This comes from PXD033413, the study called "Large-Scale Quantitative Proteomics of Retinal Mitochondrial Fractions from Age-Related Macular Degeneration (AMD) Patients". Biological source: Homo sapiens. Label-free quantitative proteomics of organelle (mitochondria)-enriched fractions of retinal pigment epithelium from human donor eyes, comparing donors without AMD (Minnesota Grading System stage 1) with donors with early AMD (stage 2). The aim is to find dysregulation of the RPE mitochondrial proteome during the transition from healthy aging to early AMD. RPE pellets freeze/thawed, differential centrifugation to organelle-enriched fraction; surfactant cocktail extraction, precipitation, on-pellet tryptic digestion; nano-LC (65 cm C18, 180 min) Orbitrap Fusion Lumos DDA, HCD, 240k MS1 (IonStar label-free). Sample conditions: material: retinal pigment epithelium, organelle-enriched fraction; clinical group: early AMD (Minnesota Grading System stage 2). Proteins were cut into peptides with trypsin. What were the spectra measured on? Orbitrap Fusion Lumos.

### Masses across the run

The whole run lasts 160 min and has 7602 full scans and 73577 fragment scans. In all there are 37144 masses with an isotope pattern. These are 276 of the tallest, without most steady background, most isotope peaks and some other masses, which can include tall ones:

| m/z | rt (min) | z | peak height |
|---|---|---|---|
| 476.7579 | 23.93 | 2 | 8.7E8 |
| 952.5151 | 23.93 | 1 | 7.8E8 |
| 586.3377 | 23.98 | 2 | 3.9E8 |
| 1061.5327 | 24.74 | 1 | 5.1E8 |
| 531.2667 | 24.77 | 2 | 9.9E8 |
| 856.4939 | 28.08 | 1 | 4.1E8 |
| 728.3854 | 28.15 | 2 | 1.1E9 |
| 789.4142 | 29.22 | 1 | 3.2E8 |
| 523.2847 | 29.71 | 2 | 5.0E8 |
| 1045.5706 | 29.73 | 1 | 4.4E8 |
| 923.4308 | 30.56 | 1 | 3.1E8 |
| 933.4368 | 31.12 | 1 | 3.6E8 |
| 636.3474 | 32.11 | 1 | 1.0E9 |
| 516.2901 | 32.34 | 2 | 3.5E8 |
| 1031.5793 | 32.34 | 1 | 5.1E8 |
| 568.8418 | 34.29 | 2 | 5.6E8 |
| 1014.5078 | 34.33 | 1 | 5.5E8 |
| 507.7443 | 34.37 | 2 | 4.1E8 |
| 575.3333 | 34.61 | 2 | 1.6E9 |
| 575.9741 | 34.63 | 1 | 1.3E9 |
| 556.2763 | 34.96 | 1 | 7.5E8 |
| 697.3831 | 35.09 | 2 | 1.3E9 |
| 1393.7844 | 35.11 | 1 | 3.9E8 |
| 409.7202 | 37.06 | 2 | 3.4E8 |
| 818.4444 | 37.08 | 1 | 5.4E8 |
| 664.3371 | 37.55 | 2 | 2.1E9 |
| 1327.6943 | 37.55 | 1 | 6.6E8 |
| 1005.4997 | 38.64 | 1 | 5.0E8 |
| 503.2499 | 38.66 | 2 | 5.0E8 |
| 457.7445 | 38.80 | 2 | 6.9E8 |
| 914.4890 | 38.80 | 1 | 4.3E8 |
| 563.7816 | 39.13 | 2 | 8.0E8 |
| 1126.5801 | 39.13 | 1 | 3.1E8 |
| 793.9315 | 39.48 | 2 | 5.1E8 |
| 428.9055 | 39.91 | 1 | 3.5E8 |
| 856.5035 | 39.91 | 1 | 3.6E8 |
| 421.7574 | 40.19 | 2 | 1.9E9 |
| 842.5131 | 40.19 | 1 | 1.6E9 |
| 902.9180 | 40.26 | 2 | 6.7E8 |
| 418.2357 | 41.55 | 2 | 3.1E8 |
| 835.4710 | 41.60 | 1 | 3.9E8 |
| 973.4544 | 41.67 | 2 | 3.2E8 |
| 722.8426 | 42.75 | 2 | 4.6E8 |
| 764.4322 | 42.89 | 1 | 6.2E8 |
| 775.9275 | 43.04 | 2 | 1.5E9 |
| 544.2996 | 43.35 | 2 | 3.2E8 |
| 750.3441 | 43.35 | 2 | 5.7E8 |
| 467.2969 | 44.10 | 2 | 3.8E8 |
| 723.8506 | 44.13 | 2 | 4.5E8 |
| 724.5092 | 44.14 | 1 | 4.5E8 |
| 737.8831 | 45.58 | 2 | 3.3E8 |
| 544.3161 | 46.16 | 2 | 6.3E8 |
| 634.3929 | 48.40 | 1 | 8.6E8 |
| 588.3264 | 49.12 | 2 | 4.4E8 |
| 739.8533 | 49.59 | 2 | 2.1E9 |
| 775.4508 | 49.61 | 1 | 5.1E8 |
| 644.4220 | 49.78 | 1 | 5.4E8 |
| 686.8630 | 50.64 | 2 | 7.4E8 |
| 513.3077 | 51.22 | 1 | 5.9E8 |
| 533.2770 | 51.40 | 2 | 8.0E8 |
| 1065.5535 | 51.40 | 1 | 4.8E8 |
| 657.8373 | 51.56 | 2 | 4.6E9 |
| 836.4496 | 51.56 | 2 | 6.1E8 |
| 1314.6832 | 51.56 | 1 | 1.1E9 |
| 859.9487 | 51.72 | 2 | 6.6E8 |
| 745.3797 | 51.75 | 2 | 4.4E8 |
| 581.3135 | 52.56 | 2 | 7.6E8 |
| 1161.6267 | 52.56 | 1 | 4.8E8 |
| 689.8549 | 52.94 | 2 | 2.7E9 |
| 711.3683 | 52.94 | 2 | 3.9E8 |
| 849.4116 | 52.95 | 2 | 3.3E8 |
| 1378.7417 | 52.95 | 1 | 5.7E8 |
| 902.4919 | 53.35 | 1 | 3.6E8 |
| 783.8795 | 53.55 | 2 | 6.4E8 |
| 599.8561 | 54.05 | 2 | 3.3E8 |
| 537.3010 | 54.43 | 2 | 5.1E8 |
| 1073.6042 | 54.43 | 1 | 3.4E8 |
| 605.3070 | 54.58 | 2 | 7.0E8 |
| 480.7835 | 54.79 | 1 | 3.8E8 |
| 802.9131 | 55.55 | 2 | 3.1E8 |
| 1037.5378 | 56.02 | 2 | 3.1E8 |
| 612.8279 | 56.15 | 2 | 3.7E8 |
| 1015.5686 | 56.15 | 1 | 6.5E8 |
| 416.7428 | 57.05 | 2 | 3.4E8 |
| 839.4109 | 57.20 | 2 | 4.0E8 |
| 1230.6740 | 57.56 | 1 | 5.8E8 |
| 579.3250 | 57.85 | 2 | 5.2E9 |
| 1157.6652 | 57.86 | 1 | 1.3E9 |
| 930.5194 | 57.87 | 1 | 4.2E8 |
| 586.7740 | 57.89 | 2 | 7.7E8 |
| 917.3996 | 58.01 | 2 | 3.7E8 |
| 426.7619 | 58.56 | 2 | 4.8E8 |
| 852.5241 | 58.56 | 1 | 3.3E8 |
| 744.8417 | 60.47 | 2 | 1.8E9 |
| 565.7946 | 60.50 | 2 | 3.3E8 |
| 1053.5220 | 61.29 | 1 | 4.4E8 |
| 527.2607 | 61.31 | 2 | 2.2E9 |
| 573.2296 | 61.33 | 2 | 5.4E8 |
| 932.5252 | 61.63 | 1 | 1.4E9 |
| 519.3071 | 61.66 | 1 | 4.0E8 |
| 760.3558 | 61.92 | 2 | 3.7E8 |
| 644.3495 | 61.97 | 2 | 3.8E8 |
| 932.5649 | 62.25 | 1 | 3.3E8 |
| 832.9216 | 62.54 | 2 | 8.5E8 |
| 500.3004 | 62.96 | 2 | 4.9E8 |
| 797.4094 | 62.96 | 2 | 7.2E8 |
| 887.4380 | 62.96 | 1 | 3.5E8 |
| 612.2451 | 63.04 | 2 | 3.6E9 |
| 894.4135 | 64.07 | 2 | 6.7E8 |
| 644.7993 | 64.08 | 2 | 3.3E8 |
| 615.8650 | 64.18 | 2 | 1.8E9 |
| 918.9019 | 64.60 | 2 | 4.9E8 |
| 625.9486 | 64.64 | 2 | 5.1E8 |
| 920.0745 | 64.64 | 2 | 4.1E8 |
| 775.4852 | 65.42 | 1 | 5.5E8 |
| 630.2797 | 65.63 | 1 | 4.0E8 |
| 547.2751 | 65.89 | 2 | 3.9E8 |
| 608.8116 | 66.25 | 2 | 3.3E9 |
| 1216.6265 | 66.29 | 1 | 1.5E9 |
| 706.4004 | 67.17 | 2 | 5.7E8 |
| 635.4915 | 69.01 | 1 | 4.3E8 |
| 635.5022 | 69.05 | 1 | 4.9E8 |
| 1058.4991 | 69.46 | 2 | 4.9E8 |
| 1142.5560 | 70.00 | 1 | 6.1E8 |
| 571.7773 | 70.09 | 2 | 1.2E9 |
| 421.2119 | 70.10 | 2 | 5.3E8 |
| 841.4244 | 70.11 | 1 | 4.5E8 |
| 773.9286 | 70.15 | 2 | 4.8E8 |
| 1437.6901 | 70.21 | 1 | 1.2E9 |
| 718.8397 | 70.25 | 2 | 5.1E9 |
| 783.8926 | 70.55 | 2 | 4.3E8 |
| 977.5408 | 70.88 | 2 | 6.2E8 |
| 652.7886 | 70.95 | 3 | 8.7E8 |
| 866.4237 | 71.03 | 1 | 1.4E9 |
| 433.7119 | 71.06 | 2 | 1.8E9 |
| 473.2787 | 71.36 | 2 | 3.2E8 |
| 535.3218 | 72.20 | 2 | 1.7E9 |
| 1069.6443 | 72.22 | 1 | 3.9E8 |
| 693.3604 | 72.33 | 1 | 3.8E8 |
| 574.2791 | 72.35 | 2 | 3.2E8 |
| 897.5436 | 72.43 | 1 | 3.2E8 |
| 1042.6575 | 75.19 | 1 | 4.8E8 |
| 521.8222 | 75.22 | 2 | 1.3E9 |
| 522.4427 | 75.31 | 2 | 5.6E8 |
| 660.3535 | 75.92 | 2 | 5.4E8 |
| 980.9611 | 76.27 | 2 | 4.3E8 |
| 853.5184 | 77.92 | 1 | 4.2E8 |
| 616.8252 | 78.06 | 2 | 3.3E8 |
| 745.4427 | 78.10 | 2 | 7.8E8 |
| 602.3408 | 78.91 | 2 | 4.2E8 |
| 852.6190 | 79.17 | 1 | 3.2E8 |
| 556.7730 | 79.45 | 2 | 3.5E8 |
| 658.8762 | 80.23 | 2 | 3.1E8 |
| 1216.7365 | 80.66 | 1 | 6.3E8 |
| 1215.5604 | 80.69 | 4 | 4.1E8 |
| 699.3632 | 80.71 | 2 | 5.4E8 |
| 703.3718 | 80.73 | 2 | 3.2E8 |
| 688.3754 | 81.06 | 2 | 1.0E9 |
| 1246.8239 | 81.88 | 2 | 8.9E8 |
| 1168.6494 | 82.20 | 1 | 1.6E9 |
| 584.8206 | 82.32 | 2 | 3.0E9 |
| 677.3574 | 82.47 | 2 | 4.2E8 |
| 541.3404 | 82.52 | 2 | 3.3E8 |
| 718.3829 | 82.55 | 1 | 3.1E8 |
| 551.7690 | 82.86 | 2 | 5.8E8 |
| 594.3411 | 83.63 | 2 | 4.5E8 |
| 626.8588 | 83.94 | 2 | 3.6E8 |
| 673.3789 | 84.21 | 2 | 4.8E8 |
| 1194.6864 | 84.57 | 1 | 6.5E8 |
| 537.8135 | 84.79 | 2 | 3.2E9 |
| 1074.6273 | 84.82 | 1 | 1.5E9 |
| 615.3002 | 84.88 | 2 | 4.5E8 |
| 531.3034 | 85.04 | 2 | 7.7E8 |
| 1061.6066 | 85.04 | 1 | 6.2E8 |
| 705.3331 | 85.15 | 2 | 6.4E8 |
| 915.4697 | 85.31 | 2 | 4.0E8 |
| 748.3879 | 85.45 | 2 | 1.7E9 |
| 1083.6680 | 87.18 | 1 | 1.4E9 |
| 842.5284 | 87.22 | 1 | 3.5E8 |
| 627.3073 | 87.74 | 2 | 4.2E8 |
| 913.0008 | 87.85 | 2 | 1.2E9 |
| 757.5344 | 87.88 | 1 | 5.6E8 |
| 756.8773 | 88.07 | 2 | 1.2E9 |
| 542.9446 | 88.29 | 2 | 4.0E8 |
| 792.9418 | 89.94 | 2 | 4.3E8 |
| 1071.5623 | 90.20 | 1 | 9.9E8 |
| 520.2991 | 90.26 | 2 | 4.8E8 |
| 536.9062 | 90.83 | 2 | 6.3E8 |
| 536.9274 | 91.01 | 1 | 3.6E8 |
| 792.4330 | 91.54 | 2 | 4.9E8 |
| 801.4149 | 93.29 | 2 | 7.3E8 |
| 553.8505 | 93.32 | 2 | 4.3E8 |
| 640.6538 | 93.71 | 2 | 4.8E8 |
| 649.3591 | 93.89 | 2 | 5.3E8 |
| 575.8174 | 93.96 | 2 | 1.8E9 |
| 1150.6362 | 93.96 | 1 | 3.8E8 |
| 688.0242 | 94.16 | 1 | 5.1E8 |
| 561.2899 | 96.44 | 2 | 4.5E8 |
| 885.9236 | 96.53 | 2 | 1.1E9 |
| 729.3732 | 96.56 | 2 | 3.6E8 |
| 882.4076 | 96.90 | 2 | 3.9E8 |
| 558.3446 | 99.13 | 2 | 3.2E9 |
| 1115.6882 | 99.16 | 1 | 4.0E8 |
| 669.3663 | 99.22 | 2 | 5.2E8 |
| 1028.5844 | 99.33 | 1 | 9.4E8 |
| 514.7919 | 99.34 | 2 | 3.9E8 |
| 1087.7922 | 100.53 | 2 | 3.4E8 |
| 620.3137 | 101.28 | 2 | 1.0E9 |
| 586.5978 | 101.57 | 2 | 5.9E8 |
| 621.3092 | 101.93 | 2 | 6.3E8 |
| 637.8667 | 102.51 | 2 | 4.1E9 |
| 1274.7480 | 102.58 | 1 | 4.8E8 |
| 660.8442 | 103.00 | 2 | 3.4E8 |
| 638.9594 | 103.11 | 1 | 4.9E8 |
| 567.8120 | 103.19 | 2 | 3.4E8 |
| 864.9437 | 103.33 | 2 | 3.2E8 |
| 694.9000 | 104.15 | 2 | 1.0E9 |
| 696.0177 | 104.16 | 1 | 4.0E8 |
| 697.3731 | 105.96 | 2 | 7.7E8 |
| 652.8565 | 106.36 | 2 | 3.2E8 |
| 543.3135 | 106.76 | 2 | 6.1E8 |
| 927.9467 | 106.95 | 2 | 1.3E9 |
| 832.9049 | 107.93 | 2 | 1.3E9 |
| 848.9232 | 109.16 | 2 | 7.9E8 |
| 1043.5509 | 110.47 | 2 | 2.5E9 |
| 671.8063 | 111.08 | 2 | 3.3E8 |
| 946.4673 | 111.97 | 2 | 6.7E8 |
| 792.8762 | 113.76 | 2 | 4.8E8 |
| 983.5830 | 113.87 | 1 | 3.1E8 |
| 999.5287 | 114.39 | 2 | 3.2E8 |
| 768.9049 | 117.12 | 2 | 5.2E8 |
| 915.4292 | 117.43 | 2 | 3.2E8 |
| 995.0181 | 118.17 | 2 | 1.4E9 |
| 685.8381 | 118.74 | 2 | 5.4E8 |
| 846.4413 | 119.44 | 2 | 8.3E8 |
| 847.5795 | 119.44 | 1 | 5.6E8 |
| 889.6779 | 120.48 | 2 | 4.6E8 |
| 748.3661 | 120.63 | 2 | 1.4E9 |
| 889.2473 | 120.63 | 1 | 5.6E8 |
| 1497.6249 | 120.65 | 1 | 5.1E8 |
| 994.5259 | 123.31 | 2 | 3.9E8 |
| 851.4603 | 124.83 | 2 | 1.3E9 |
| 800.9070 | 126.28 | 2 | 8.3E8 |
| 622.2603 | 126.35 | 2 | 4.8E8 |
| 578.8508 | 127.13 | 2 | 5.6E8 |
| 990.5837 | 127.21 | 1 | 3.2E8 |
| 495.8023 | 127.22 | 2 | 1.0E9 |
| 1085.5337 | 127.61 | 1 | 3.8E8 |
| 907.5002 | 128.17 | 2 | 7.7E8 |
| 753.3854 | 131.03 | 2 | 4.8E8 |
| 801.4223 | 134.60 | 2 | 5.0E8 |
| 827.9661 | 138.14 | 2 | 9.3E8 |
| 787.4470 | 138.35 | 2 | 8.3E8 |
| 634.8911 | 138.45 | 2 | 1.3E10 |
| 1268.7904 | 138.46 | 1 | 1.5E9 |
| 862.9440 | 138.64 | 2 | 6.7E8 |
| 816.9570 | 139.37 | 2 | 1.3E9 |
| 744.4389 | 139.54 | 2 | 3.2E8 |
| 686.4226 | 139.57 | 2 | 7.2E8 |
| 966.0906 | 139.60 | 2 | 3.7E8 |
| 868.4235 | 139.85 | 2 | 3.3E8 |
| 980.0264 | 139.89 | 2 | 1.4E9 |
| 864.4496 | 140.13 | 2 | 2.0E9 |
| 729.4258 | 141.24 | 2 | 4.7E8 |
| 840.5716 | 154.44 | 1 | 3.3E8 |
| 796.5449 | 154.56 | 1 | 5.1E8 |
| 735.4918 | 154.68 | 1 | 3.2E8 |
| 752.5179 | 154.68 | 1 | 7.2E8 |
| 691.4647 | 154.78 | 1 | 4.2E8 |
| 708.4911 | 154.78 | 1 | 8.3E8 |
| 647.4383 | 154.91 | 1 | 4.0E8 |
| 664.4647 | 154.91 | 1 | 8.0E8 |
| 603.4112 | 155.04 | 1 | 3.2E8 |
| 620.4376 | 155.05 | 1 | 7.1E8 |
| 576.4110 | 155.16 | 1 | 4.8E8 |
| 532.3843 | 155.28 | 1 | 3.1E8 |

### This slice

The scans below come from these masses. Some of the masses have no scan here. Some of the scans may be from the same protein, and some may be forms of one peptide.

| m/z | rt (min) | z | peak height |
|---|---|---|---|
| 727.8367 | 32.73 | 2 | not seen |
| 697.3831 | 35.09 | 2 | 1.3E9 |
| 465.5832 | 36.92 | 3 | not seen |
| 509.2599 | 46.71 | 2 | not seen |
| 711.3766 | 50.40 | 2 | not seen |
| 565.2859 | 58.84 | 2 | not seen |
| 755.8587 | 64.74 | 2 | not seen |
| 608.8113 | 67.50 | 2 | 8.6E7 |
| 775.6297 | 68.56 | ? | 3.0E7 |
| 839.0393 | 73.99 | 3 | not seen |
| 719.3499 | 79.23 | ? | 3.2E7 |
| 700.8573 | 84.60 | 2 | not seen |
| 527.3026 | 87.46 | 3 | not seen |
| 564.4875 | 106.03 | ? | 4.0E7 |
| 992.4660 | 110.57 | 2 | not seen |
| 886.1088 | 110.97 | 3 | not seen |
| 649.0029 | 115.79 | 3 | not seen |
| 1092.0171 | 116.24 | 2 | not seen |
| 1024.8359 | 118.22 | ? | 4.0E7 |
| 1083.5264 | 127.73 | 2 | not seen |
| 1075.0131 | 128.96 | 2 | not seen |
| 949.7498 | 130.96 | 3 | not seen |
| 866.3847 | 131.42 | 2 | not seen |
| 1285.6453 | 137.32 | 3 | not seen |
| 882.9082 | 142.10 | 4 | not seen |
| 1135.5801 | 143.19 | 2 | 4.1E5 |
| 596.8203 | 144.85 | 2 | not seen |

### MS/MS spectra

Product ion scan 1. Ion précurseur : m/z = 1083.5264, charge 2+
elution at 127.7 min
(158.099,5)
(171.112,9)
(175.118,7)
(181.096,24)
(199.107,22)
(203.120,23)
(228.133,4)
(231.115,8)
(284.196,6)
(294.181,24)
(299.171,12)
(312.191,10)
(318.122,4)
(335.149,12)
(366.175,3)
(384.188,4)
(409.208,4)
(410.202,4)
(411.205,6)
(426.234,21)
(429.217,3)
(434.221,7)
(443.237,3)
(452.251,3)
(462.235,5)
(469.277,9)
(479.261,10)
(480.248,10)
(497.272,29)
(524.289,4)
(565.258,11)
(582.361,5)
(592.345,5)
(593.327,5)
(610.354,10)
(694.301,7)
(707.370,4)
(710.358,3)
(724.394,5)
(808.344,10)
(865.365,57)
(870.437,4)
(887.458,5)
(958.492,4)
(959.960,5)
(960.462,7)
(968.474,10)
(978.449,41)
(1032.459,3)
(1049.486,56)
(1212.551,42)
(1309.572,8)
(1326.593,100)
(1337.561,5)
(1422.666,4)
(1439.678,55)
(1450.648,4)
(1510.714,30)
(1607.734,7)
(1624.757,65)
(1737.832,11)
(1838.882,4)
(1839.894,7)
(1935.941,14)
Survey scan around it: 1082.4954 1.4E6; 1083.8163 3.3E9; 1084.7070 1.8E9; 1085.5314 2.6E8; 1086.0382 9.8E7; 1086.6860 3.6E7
Call: MVPTINAINYALGNEMVC[+57.0215]R (confidence 99%)
Protein: RPE-retinal G protein-coupled receptor (RGR, P47804)
Ions assigned:
171.112: LG internal
175.118: y1
181.096: PT-H2O internal
199.107: PT internal
203.120: a2
228.133: IN internal
231.115: b2
294.181: PTI-H2O internal
299.171: INA internal
312.191: PTI internal
318.122: y2-NH3
335.149: y2
411.205: b4-H2O
426.234: PTIN internal
429.217: b4
434.221: y3
462.235: AINY internal
497.272: PTINA internal
524.289: b5-H2O
565.258: y4
610.354: PTINAI internal
694.301: y5
710.358: b7-NH3
808.344: y6
865.365: y7
959.960: y17-NH3(2+)
960.462: y17-NH3(2+) isotope
968.474: y17(2+)
978.449: y8
1032.459: y9-NH3
1049.486: y9
1212.551: y10
1309.572: y11-NH3
1326.593: y11
1439.678: y12
1510.714: y13
1607.734: y14-NH3
1624.757: y14
1737.832: y15
1838.882: y16
1839.894: y16 isotope
1935.941: y17

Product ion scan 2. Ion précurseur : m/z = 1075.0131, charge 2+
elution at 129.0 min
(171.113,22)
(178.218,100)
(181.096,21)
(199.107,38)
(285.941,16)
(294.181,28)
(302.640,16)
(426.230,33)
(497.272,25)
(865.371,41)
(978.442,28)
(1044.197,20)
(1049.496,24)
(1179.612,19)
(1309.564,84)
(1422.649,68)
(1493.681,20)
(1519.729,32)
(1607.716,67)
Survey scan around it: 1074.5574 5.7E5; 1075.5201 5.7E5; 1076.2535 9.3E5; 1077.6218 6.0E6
Call: MVPTINAIN[-17.0265]YALGNEMVC[+57.0215]R (confidence 40%) / other (confidence 60%)
Protein: RPE-retinal G protein-coupled receptor (RGR, P47804), if the peptide is right
Ions assigned:
171.113: LG internal
181.096: PT-H2O internal
199.107: PT internal
497.272: PTINA internal
865.371: y7
978.442: y8
1049.496: y9
1309.564: y11
1422.649: y12
1493.681: y13
1607.716: y14

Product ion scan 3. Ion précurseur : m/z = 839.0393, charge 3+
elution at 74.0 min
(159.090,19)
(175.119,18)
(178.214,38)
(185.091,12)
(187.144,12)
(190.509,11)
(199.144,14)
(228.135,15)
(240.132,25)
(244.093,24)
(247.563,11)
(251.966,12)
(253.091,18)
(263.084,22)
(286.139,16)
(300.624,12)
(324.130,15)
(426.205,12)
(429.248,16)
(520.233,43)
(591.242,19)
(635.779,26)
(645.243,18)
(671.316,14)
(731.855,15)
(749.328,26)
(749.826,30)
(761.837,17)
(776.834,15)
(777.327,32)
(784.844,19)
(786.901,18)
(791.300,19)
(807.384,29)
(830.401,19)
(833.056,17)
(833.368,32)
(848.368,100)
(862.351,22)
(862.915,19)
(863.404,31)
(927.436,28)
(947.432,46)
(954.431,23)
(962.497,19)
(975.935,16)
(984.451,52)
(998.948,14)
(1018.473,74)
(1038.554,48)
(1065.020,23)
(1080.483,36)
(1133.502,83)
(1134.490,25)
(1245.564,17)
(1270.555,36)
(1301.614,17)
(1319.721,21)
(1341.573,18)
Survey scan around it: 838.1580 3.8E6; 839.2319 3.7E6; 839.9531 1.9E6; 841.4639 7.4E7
Call: C[+39.9949]FEKNEAIQAAHDAVAQEGQC[+57.0215]R (confidence 70%) / other (confidence 30%)
Protein: Ubiquitin carboxyl-terminal hydrolase isozyme L1 (UCHL1, P09936), if the peptide is right
Ions assigned:
175.119: y1
244.093: NE internal
253.091: HD internal
263.084: a2
286.139: DAV internal
324.130: AHD internal
520.233: y4
635.779: y11(2+)
645.243: b5-NH3
749.328: b13(2+)
749.826: b13(2+) isotope
761.837: y14-H2O(2+)
777.327: y6
784.844: b14(2+)
791.300: b6
833.368: p-NH3(3+)
848.368: y7
862.351: b7
862.915: y16(2+)
927.436: y17(2+)
947.432: y8
975.935: y18-NH3(2+)
984.451: y18(2+)
1018.473: y9
1133.502: y10
1245.564: b11
1270.555: y11
1341.573: y12

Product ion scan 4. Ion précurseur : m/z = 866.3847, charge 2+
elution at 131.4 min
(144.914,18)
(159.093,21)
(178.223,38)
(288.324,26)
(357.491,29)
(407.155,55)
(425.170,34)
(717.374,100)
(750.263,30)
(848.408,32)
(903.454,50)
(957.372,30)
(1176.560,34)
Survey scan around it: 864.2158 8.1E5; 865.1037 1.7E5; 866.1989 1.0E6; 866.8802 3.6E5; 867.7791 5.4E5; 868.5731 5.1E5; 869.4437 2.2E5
Call: [-17.0265]-QEPSMSWWPVSSAEK (confidence 90%)
Protein: Integrin alpha-7 (ITGA7, Q13683)
Ions assigned:
159.093: Imm-W
407.155: b4-H2O
425.170: b4
717.374: y7
903.454: y8
1176.560: y10

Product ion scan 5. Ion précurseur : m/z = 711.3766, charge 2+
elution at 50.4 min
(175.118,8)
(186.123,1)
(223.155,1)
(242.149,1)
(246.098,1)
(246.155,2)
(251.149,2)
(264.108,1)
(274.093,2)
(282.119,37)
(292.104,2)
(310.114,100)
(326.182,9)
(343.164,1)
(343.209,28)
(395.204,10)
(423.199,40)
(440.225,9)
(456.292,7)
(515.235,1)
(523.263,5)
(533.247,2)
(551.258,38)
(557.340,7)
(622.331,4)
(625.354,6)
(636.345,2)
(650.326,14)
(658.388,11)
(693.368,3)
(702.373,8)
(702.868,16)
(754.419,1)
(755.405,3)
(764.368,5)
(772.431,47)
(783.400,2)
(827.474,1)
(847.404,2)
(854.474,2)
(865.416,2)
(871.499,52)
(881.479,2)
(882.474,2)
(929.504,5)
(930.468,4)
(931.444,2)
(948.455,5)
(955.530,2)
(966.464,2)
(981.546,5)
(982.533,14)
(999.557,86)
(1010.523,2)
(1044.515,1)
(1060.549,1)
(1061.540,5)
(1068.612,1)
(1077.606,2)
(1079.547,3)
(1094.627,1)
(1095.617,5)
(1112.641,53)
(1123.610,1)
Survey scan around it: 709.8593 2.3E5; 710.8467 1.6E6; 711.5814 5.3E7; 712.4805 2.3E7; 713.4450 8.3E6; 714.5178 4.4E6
Call: [+27.9949]-SGHLQVNTTLPAR (confidence 60%) / S[+27.9949]GHLQVNTTLPAR (confidence 25%)
Protein: RPE-retinal G protein-coupled receptor (RGR, P47804)
Ions assigned (first sequence):
175.118: y1
223.155: HL-CO internal
242.149: LQ internal
246.155: y2
251.149: HL internal
282.119: a3
292.104: b3-H2O
310.114: b3
326.182: y3-NH3
343.209: y3
395.204: a4
423.199: b4
456.292: y4
523.263: a5
533.247: b5-H2O
551.258: b5
557.340: y5
622.331: a6
625.354: y11(2+)
650.326: b6
658.388: y6
702.373: p-H2O(2+)
702.868: p-NH3(2+)
754.419: y7-H2O
755.405: y7-NH3
764.368: b7
772.431: y7
847.404: b8-H2O
854.474: y8-NH3
865.416: b8
871.499: y8
948.455: b9-H2O
966.464: b9
981.546: y9-H2O
982.533: y9-NH3
999.557: y9
1061.540: b10-H2O
1079.547: b10
1094.627: y10-H2O
1095.617: y10-NH3
1112.641: y10

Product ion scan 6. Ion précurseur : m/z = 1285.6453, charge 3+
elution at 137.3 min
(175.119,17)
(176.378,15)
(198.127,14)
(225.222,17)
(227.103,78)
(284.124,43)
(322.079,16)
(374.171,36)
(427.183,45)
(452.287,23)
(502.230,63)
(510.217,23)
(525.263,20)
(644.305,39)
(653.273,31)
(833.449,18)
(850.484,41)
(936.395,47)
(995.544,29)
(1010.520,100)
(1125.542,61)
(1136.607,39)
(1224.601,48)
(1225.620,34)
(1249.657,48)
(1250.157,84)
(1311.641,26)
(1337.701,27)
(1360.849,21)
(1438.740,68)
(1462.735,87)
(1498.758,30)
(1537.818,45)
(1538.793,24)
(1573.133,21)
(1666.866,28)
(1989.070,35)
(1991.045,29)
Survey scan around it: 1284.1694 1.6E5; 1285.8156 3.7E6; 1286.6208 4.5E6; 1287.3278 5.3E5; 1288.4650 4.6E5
Call: SSLPEFQAAPEAEPEPGEPLLQVTLVDC[+57.0215]PGHASLIR (confidence 90%)
Protein: Selenocysteine-specific elongation factor (EEFSEC, P57772)
Ions assigned:
175.119: y1
227.103: PE internal
284.124: EPG internal
374.171: PEF internal
427.183: PEAE internal
452.287: PLLQ internal
502.230: PEFQ internal
510.217: PEPGE internal
644.305: PEFQAA internal
653.273: PEAEPE internal
833.449: y15(2+)
850.484: y8
1010.520: y9
1125.542: y10
1136.607: y21(2+)
1224.601: y11
1249.657: y23(2+)
1250.157: y23(2+) isotope
1337.701: y12
1438.740: y13
1462.735: y27(2+)
1537.818: y14
1989.070: y18

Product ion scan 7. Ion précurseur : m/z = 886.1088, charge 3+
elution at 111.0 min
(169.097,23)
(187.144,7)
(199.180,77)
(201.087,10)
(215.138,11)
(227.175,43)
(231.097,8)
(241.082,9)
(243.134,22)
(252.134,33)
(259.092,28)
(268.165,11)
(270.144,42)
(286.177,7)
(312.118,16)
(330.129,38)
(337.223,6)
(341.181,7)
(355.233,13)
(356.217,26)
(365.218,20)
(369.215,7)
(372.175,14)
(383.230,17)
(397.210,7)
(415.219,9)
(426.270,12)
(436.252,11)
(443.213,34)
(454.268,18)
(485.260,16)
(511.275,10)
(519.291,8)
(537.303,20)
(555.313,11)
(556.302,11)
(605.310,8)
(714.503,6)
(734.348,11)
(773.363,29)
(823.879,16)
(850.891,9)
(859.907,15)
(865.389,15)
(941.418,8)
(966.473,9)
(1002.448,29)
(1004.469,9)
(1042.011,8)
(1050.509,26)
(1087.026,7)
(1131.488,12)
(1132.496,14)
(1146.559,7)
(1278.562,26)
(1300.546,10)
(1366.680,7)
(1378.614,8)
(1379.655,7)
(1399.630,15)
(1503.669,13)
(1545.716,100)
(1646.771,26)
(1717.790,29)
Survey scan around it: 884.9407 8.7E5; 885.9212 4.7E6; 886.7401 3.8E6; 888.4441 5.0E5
Call: IIEEAPATIATPAVFEHMEQC[+57.0215]AVK via the M+1 peak (confidence 90%)
Protein: Acetyl-CoA carboxylase 1 (ACACA, Q13085)
Ions assigned:
169.097: AP internal
187.144: TI-CO internal
199.180: a2
201.087: EA internal
215.138: TI internal
227.175: b2
231.097: EE-CO internal
241.082: EE-H2O internal
243.134: IE internal
252.134: PAT-H2O internal
259.092: EE internal
268.165: PAV internal
270.144: PAT internal
286.177: ATI internal
312.118: EEA-H2O internal
330.129: EEA internal
341.181: APAT internal
356.217: b3
369.215: TPAV internal
372.175: IEE internal
383.230: PATI internal
443.213: IEEA internal
454.268: PATIA internal
485.260: b4
555.313: PATIAT internal
556.302: b5
605.310: y5
734.348: y6
773.363: y13(2+)
823.879: y14(2+)
850.891: y15-NH3(2+)
865.389: y7
966.473: y17(2+)
1002.448: y8
1042.011: y19-NH3(2+)
1050.509: y19(2+)
1131.488: y9
1132.496: y9 isotope
1278.562: y10
1545.716: y13
1646.771: y14
1717.790: y15

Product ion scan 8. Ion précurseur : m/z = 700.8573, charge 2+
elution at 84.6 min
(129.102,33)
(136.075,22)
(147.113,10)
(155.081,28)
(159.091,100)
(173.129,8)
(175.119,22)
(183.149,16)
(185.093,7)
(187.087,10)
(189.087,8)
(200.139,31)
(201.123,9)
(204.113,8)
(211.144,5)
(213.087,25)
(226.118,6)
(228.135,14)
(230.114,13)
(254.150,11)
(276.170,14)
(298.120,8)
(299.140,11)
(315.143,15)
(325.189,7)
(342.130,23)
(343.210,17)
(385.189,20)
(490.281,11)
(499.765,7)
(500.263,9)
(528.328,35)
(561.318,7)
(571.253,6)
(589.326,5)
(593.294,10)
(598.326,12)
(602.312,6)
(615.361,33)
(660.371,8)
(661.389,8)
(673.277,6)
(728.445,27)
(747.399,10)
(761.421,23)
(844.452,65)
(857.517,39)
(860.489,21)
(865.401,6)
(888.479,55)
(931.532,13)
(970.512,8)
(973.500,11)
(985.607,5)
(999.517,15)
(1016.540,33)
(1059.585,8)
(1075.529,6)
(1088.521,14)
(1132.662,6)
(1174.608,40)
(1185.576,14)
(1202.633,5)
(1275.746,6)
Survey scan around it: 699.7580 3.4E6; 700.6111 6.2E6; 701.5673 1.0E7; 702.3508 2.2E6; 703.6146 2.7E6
Call: [+27.9949]-GIWQC[+57.0215]LSPQKR (confidence 85%) / other (confidence 15%)
Protein: RPE-retinal G protein-coupled receptor (RGR, P47804)
Ions assigned:
159.091: Imm-W
175.119: y1
385.189: b3
499.765: y8-H2O(2+)
500.263: y8-NH3(2+)
528.328: y4
593.294: y9-NH3(2+)
598.326: y5-NH3
615.361: y5
673.277: b5
728.445: y6
888.479: y7
999.517: y8-NH3
1016.540: y8
1185.576: y9-NH3

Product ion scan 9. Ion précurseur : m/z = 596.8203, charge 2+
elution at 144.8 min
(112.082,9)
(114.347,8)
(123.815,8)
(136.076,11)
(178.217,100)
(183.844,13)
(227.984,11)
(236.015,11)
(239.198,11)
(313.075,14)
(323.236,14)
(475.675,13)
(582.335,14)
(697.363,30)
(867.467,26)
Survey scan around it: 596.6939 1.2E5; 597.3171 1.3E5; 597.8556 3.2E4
Call: [-17.0265]-QTIGLDFFLR (confidence 90%)
Protein: Ras-related protein Rab-28 (RAB28, P51157)
Ions assigned:
582.335: y4
697.363: y5
867.467: y7

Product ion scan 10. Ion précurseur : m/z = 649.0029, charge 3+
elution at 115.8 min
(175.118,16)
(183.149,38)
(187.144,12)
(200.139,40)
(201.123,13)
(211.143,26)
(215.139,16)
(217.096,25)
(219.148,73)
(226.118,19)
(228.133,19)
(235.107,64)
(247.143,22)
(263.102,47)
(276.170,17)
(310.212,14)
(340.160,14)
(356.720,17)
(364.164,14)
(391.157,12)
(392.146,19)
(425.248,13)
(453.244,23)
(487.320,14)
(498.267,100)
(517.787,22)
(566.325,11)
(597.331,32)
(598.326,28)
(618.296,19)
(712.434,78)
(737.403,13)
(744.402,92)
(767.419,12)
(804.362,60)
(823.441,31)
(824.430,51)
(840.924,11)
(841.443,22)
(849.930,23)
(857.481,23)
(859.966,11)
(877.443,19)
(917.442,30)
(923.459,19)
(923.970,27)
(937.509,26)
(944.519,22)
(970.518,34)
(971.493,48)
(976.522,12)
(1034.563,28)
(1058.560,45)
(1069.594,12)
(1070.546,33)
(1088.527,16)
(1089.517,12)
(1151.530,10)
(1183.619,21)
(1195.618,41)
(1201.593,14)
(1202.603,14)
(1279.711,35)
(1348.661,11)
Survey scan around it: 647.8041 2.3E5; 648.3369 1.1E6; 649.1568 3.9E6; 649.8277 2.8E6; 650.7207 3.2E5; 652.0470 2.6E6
Call: VFENFLHNSIFVPRPE (confidence 99%)
Protein: Insulin-like growth factor 1 receptor (IGF1R, P08069)
Ions assigned:
219.148: a2
247.143: b2
498.267: y4
597.331: y5
744.402: y6
840.924: y14-H2O(2+)
849.930: y14(2+)
857.481: y7
923.459: y15(2+)
944.519: y8
1058.560: y9
1088.527: b9
1195.618: y10
1201.593: b10
1202.603: b10 isotope
1348.661: b11

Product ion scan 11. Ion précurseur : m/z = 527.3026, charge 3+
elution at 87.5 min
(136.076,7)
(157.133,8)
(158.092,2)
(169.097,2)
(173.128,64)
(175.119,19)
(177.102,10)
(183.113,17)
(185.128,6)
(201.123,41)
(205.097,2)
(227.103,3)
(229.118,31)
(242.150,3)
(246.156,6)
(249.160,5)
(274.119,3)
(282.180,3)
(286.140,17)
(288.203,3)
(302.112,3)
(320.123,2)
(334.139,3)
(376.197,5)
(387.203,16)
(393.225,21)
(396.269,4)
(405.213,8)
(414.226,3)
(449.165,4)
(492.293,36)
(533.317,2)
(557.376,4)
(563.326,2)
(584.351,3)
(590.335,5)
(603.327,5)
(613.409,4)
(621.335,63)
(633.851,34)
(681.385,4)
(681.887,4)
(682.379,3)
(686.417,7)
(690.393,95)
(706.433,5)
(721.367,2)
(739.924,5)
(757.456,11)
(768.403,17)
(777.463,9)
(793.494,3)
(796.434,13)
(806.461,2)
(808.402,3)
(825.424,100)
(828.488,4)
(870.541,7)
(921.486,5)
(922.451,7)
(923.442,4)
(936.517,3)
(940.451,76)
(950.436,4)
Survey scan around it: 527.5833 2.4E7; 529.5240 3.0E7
Call: TVISNLRPFTLYR (confidence 99%)
Protein: Insulin-like growth factor 1 receptor (IGF1R, P08069)
Ions assigned:
136.076: Imm-Y
158.092: y1-NH3
173.128: a2
175.119: y1
183.113: b2-H2O
201.123: b2
533.317: y8(2+)
590.335: y9(2+)
633.851: y10(2+)
690.393: y11(2+)
739.924: y12(2+)
796.434: y6

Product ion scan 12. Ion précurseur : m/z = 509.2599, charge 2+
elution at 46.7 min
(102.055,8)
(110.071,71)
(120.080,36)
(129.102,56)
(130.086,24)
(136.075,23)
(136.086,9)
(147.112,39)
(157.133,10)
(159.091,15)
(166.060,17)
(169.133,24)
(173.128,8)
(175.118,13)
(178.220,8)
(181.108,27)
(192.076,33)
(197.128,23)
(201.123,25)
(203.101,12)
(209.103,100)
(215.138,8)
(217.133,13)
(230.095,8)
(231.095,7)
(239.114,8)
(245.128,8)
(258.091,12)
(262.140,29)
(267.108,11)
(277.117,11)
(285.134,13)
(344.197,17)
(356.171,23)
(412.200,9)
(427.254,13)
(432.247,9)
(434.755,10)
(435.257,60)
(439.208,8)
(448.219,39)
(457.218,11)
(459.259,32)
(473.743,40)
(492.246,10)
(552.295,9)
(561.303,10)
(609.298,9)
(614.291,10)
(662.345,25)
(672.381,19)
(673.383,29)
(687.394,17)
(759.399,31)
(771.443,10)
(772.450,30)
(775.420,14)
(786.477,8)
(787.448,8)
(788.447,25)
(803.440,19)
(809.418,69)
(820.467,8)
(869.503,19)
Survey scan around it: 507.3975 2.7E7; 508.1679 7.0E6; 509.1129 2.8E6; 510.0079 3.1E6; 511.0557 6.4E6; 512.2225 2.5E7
Call: AHFTIWDK (confidence 99%)
Protein: Large ribosomal subunit protein mL39 (MRPL39, Q9NYK5)
Ions assigned:
110.071: Imm-H
120.080: Imm-F
129.102: y1-H2O
130.086: y1-NH3
147.112: y1
159.091: Imm-W
181.108: a2
197.128: TI-H2O internal
209.103: b2
215.138: TI internal
262.140: y2
285.134: HF internal
356.171: b3
439.208: b4-H2O
448.219: y3
457.218: b4
473.743: y7(2+)
552.295: b5-H2O
561.303: y4
662.345: y5
809.418: y6

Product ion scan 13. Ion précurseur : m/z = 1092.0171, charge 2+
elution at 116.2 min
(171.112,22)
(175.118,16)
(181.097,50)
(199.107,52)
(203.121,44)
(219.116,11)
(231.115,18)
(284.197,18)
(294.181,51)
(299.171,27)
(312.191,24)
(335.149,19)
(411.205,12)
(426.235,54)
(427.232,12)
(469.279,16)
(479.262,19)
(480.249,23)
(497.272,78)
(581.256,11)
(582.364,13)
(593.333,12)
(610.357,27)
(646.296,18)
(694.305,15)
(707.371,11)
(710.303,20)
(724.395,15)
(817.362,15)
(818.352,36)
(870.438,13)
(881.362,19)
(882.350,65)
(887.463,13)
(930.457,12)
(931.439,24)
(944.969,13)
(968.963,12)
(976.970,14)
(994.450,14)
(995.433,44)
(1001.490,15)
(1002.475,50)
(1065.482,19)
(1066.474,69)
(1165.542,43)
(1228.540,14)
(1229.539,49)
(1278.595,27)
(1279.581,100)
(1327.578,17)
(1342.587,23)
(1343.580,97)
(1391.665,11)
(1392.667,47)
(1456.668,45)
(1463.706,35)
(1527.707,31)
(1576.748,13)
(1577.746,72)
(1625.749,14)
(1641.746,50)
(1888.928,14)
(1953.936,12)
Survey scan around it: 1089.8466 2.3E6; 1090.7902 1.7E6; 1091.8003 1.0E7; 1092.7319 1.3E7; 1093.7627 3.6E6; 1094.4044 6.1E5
Relative to scan 1, this peptide measures about 16.98 Da heavier. Shared peaks include that scan's b2, y1 and y2. Moved by the same mass: scan 1's y7 to 882.350, y8 to 995.433, y9 to 1066.474, y10 to 1229.539, y11 to 1343.580.
Call: MVPTINAINYALGN[+0.9840]EM[+15.9949]VC[+57.0215]R (confidence 98%)
Protein: RPE-retinal G protein-coupled receptor (RGR, P47804)
Ions assigned:
175.118: y1
203.121: a2
231.115: b2
294.181: PTI-H2O internal
299.171: INA internal
312.191: PTI internal
335.149: y2
411.205: b4-H2O
426.235: PTIN internal
497.272: PTINA internal
581.256: y4
610.357: PTINAI internal
710.303: y5
818.352: y7-CH4SO
882.350: y7
931.439: y8-CH4SO
944.969: y17-CH4SO(2+)
976.970: y17(2+)
995.433: y8
1002.475: y9-CH4SO
1066.474: y9
1165.542: y10-CH4SO
1229.539: y10
1279.581: y11-CH4SO
1343.580: y11
1392.667: y12-CH4SO
1456.668: y12
1463.706: y13-CH4SO
1527.707: y13
1577.746: y14-CH4SO
1641.746: y14
1888.928: y17-CH4SO

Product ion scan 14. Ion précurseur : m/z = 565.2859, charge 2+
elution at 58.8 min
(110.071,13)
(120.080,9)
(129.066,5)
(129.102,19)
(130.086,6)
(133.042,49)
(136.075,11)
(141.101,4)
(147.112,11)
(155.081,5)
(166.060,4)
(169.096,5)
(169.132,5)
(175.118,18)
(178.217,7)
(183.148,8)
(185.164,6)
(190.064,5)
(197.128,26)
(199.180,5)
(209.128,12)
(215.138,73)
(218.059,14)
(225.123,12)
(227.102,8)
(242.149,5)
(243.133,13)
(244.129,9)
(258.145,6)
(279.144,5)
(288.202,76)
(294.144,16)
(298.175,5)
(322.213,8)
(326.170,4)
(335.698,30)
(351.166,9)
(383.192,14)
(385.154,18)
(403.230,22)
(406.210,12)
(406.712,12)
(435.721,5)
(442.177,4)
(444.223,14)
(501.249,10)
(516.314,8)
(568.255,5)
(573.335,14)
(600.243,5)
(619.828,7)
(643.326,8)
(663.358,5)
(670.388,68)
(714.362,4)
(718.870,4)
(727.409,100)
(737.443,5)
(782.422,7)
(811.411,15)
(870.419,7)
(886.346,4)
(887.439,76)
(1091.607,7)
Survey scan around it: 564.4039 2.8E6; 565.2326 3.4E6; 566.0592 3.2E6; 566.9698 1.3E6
Call: EIC[+57.0215]GPGIDIR (confidence 99%)
Protein: Insulin-like growth factor 1 receptor (IGF1R, P08069)
Ions assigned:
133.042: Imm-C(cam)
155.081: GP internal
175.118: y1
190.064: C[+57.0215]G-CO internal
215.138: a2
218.059: C[+57.0215]G internal
225.123: b2-H2O
243.133: b2
288.202: y2
335.698: y6(2+)
383.192: PGID internal
385.154: b3-H2O
403.230: y3
442.177: b4-H2O
444.223: y8(2+)
516.314: y4
573.335: y5
670.388: y6
727.409: y7
870.419: y8-NH3
887.439: y8

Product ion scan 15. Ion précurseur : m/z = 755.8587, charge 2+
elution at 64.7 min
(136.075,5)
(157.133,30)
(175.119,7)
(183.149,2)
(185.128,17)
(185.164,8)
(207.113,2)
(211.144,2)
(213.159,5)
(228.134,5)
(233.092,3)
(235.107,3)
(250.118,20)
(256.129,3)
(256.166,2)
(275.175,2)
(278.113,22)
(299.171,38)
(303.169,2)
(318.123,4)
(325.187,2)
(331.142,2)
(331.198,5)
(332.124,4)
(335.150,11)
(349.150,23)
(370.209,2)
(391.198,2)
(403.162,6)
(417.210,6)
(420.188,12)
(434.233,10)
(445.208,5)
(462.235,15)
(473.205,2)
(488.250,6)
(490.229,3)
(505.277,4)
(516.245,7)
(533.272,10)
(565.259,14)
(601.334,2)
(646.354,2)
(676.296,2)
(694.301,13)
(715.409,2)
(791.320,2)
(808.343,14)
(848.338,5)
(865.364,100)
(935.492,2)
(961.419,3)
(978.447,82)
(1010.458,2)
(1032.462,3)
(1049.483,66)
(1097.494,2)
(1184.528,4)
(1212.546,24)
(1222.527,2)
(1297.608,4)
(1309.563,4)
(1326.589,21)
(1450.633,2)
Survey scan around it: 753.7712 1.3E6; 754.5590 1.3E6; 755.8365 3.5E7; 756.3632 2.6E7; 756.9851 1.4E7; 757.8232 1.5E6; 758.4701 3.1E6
Against scan 1, the neutral mass is about 655.34 Da lighter. Shared peaks include scan 1's y4, y5, y6, y7, y8, y9, y10 and y11.
Call: AINYALGNEMVC[+57.0215]R (confidence 99%)
Protein: RPE-retinal G protein-coupled receptor (RGR, P47804)
Ions assigned:
136.075: Imm-Y
157.133: a2
175.119: y1
185.128: b2
207.113: YA-CO internal
228.134: IN internal
235.107: YA internal
250.118: NY-CO internal
278.113: NY internal
299.171: b3
318.123: y2-NH3
335.150: y2
349.150: NYA internal
391.198: INY internal
445.208: b4-NH3
462.235: b4
505.277: a5
516.245: b5-NH3
533.272: b5
565.259: y4
646.354: b6
694.301: y5
791.320: y6-NH3
808.343: y6
848.338: y7-NH3
865.364: y7
961.419: y8-NH3
978.447: y8
1032.462: y9-NH3
1049.483: y9
1212.546: y10
1309.563: y11-NH3
1326.589: y11

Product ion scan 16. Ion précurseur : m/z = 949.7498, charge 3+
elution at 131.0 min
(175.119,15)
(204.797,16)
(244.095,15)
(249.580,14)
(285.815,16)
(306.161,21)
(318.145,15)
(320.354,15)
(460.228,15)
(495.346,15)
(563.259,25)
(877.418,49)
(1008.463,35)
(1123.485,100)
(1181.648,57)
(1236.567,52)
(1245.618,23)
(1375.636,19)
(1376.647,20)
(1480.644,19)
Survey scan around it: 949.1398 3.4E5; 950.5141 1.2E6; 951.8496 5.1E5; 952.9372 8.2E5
Call: EAQNTC[+57.0215]AMLTTFNEIDMSNIQEMR (confidence 90%)
Protein: Dihydrolipoyllysine-residue succinyltransferase component of 2-oxoglutarate dehydrogenase complex, mitochondrial (DLST, P36957)
Ions assigned:
175.119: y1
306.161: y2
563.259: y4
877.418: y7
1008.463: y8
1123.485: y9
1236.567: y10

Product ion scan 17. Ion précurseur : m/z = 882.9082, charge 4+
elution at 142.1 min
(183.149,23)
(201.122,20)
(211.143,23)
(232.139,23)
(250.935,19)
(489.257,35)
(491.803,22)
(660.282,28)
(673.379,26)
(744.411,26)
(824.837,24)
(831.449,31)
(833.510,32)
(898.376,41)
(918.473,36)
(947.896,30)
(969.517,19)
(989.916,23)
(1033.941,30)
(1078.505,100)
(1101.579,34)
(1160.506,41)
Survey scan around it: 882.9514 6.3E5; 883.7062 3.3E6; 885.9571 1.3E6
Call: WPYGSDGC[+57.0215]QAHGFQGFVTALASIC[+57.0215]SSAAIAWGR (confidence 90%)
Protein: RPE-retinal G protein-coupled receptor (RGR, P47804)
Ions assigned:
201.122: VT internal
232.139: y2
489.257: y4
673.379: y6
744.411: y7
824.837: b15(2+)
831.449: y8
898.376: b16(2+)
918.473: y9
947.896: b17(2+)
969.517: y19(2+)
989.916: b18-NH3(2+)
1033.941: b19(2+)
1078.505: y10
1160.506: b22-H2O(2+)

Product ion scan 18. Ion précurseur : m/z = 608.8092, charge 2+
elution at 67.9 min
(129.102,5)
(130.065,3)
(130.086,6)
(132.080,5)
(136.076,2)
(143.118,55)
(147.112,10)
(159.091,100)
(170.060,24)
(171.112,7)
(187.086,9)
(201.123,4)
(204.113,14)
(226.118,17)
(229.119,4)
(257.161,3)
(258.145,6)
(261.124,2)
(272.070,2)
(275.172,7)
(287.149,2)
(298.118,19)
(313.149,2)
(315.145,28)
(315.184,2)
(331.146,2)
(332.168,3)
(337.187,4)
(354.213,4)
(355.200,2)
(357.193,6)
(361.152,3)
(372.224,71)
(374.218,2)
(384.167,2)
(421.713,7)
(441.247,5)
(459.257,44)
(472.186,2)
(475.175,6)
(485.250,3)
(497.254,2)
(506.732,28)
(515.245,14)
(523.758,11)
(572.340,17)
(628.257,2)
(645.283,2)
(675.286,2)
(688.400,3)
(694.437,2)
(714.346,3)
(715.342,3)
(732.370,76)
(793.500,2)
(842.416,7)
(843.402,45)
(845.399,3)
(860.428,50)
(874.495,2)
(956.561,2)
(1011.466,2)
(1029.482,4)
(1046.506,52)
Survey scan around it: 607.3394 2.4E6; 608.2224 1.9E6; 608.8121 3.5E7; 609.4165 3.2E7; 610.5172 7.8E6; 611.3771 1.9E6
Call: GIWQC[+57.0215]LSPQK (confidence 99%)
Protein: RPE-retinal G protein-coupled receptor (RGR, P47804)
Ions assigned:
129.102: y1-H2O
130.086: y1-NH3
143.118: a2
147.112: y1
159.091: Imm-W
171.112: b2
201.123: LS internal
226.118: PQ internal
257.161: y2-H2O
258.145: y2-NH3
275.172: y2
287.149: WQ-CO internal
313.149: SPQ internal
315.145: WQ internal
354.213: y3-H2O
355.200: y3-NH3
357.193: b3
361.152: C[+57.0215]LS internal
372.224: y3
421.713: y7-H2O(2+)
441.247: y4-H2O
459.257: y4
475.175: WQC[+57.0215] internal
485.250: b4
515.245: y8-NH3(2+)
523.758: y8(2+)
572.340: y5
628.257: b5-NH3
645.283: b5
715.342: y6-NH3
732.370: y6
842.416: y7-H2O
843.402: y7-NH3
845.399: b7
860.428: y7
1029.482: y8-NH3
1046.506: y8

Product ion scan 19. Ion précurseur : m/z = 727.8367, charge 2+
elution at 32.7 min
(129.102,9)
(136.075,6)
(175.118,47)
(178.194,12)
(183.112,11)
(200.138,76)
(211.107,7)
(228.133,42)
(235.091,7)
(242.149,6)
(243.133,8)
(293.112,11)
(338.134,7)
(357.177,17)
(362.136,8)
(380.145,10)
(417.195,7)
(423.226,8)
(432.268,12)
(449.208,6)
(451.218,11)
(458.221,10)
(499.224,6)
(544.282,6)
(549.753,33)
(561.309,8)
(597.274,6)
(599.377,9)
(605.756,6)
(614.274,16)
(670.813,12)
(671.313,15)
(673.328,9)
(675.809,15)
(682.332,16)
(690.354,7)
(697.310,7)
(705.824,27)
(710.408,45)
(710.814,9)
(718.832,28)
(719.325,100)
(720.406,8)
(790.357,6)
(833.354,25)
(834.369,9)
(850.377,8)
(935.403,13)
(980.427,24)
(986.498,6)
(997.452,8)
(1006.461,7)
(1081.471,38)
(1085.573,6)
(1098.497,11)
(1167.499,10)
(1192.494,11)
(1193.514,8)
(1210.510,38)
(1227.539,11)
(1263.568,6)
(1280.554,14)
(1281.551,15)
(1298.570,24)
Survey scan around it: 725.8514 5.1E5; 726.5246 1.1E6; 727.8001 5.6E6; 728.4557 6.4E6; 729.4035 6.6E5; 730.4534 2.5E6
Call: NLETFC[+57.0215]EETRR (confidence 99%)
Protein: Leucine--tRNA ligase, cytoplasmic (LARS1, Q9P2J5)
Ions assigned:
175.118: y1
200.138: a2
211.107: b2-NH3
228.133: b2
243.133: LE internal
357.177: b3
432.268: y3
458.221: b4
499.224: y7(2+)
544.282: y4-NH3
549.753: y8(2+)
561.309: y4
605.756: y9-NH3(2+)
614.274: y9(2+)
670.813: y10(2+)
671.313: y10(2+) isotope
673.328: y5-NH3
690.354: y5
718.832: p-H2O(2+)
719.325: p-NH3(2+)
833.354: y6-NH3
850.377: y6
980.427: y7-NH3
997.452: y7
1081.471: y8-NH3
1098.497: y8
1210.510: y9-NH3
1227.539: y9
1280.554: b10
1281.551: b10 isotope

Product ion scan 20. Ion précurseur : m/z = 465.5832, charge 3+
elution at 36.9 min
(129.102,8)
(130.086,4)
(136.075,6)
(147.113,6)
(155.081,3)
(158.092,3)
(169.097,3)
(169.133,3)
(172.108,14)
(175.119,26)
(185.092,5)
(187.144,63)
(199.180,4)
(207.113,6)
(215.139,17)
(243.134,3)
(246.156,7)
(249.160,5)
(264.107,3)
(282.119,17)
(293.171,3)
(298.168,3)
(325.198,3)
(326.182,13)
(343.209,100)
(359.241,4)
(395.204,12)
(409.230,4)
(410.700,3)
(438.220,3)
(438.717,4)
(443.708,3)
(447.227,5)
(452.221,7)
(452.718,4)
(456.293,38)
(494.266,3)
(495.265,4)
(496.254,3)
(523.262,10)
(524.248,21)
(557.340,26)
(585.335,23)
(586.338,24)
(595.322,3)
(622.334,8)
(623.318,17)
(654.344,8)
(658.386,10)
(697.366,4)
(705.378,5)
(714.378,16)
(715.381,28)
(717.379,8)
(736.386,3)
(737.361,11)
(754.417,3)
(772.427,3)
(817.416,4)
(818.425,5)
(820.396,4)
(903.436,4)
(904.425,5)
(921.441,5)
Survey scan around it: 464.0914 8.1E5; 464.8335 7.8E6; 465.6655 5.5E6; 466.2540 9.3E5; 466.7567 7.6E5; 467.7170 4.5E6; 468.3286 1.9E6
Call: SGHLQ[+0.9840]VNTTLPAR (confidence 95%)
Protein: RPE-retinal G protein-coupled receptor (RGR, P47804)
Ions assigned:
158.092: y1-NH3
169.097: PA internal
172.108: y3(2+)
175.119: y1
187.144: TL-CO internal
215.139: TL internal
243.134: LQ[+0.9840] internal
246.156: y2
264.107: b3-H2O
282.119: b3
325.198: y3-H2O
326.182: y3-NH3
343.209: y3
395.204: b4
410.700: b8-H2O(2+)
456.293: y4
496.254: a5
524.248: b5
557.340: y5
595.322: a6
623.318: b6
658.386: y6
737.361: b7
754.417: y7-H2O
772.427: y7
820.396: b8-H2O
921.441: b9-H2O

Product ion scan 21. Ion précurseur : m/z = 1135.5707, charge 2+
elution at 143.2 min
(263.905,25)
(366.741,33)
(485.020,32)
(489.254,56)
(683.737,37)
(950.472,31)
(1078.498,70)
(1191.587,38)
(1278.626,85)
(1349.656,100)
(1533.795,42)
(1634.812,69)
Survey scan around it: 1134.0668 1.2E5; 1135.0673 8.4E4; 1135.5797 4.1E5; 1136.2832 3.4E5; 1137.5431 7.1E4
Call: GFQGFVTALASIC[+57.0215]SSAAIAWGR (confidence 90%)
Protein: RPE-retinal G protein-coupled receptor (RGR, P47804)
Ions assigned:
489.254: y4
1078.498: y10
1191.587: y11
1278.626: y12
1349.656: y13
1533.795: y15
1634.812: y16

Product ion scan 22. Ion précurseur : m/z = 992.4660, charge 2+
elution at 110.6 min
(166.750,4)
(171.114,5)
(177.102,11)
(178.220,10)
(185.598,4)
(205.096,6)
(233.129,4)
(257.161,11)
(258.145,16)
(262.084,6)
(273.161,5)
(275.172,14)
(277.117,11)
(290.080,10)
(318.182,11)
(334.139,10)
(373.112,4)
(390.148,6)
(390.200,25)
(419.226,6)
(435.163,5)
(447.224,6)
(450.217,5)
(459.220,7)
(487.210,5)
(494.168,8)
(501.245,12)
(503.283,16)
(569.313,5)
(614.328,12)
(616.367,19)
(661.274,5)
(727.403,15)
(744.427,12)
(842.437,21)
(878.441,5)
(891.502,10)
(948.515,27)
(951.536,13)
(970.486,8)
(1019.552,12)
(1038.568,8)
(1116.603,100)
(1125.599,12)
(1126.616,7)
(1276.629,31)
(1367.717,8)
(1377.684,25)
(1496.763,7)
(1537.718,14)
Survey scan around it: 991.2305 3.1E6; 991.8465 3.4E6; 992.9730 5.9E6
Call: IGFEC[+57.0215]TC[+57.0215]PAGFQLLDQK (confidence 99%)
Protein: Low-density lipoprotein receptor-related protein 8 (LRP8, Q14114)
Ions assigned:
171.114: b2
177.102: GF-CO internal
205.096: GF internal
257.161: y2-H2O
258.145: y2-NH3
262.084: C[+57.0215]T internal
275.172: y2
277.117: FE internal
290.080: EC[+57.0215] internal
318.182: b3
334.139: GFE internal
390.200: y3
419.226: a4
447.224: b4
494.168: GFEC[+57.0215] internal
501.245: PAGFQ internal
503.283: y4
614.328: PAGFQL internal
616.367: y5
727.403: y6-NH3
744.427: y6
891.502: y7
948.515: y8
1019.552: y9
1116.603: y10
1276.629: y11
1377.684: y12
1537.718: y13

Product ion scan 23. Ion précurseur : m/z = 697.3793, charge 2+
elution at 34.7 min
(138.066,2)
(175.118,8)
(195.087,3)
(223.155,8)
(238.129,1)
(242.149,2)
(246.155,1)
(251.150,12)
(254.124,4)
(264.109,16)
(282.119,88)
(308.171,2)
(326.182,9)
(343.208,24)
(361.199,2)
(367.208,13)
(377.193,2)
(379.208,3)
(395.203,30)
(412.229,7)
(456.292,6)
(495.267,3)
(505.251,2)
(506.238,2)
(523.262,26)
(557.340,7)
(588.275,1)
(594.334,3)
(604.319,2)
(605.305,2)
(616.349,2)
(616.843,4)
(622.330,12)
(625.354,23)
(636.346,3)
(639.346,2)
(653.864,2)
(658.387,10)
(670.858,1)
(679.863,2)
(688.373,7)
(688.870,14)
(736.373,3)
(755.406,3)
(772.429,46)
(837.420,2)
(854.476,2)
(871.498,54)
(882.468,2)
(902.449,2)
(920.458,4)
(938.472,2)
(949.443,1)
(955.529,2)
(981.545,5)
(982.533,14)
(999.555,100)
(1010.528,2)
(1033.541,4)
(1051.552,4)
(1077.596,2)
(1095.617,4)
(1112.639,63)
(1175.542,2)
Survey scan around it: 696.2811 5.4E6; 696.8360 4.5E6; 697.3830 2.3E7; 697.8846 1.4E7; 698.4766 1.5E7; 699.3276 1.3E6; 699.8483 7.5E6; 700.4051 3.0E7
Against scan 20, this peptide measures about 0.98 Da lighter. Recurring here: scan 20's b4, y1, y2, y3, y4, y5, y6 and y7. Moved by the same mass: scan 20's b5 to 523.262, b6 to 622.330, b7 to 736.373.
Call: SGHLQVNTTLPAR (confidence 99%)
Protein: RPE-retinal G protein-coupled receptor (RGR, P47804)
Ions assigned:
175.118: y1
195.087: GH internal
223.155: HL-CO internal
242.149: LQ internal
246.155: y2
251.150: HL internal
254.124: a3
264.109: b3-H2O
282.119: b3
308.171: GHL internal
326.182: y3-NH3
343.208: y3
367.208: a4
377.193: b4-H2O
379.208: HLQ internal
395.203: b4
456.292: y4
495.267: a5
505.251: b5-H2O
506.238: b5-NH3
523.262: b5
557.340: y5
594.334: a6
604.319: b6-H2O
605.305: b6-NH3
616.349: y11-H2O(2+)
616.843: y11-NH3(2+)
622.330: b6
625.354: y11(2+)
653.864: y12(2+)
658.387: y6
688.373: p-H2O(2+)
688.870: p-NH3(2+)
736.373: b7
755.406: y7-NH3
772.429: y7
837.420: b8
854.476: y8-NH3
871.498: y8
920.458: b9-H2O
938.472: b9
981.545: y9-H2O
982.533: y9-NH3
999.555: y9
1033.541: b10-H2O
1051.552: b10
1095.617: y10-NH3
1112.639: y10

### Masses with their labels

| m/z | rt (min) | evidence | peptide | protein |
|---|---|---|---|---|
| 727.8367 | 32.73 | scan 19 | NLETFC[+57.0215]EETRR | LARS1 |
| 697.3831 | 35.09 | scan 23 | SGHLQVNTTLPAR | RGR |
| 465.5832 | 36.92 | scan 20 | SGHLQ[+0.9840]VNTTLPAR | RGR |
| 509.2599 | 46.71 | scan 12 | AHFTIWDK | MRPL39 |
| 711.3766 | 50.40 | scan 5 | [+27.9949]-SGHLQVNTTLPAR (site uncertain) | RGR |
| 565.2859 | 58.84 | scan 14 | EIC[+57.0215]GPGIDIR | IGF1R |
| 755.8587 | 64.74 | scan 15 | AINYALGNEMVC[+57.0215]R | RGR |
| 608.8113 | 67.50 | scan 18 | GIWQC[+57.0215]LSPQK | RGR |
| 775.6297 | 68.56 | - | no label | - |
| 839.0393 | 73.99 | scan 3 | C[+39.9949]FEKNEAIQAAHDAVAQEGQC[+57.0215]R (uncertain) | UCHL1, if the peptide is right |
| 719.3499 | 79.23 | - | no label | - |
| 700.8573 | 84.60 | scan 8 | [+27.9949]-GIWQC[+57.0215]LSPQKR | RGR |
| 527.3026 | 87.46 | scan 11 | TVISNLRPFTLYR | IGF1R |
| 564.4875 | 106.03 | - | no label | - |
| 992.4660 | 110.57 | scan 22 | IGFEC[+57.0215]TC[+57.0215]PAGFQLLDQK | LRP8 |
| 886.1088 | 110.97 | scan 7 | IIEEAPATIATPAVFEHMEQC[+57.0215]AVK via the M+1 peak | ACACA |
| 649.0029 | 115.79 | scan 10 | VFENFLHNSIFVPRPE | IGF1R |
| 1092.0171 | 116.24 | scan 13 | MVPTINAINYALGN[+0.9840]EM[+15.9949]VC[+57.0215]R | RGR |
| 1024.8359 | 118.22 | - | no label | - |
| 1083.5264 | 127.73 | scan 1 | MVPTINAINYALGNEMVC[+57.0215]R | RGR |
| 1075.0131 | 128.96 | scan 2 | MVPTINAIN[-17.0265]YALGNEMVC[+57.0215]R (only a guess) | RGR, if the peptide is right |
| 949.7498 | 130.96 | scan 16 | EAQNTC[+57.0215]AMLTTFNEIDMSNIQEMR | DLST |
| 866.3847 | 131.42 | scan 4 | [-17.0265]-QEPSMSWWPVSSAEK | ITGA7 |
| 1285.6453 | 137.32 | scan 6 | SSLPEFQAAPEAEPEPGEPLLQVTLVDC[+57.0215]PGHASLIR | EEFSEC |
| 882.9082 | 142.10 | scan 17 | WPYGSDGC[+57.0215]QAHGFQGFVTALASIC[+57.0215]SSAAIAWGR | RGR |
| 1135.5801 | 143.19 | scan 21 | GFQGFVTALASIC[+57.0215]SSAAIAWGR | RGR |
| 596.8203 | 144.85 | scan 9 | [-17.0265]-QTIGLDFFLR | RAB28 |

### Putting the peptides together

- Scans 1, 5, 8, 13, 15, 17, 18, 20, 21 and 23: 7 peptides of RPE-retinal G protein-coupled receptor (RGR, P47804). These scans cover residues 81-113, 206-218 and 256-285 of its 291 residues. Scan 2 may belong here too.
- Scans 10, 11 and 14: 3 peptides of Insulin-like growth factor 1 receptor (IGF1R, P08069). These scans cover residues 31-40, 721-736 and 788-800 of its 1367 residues.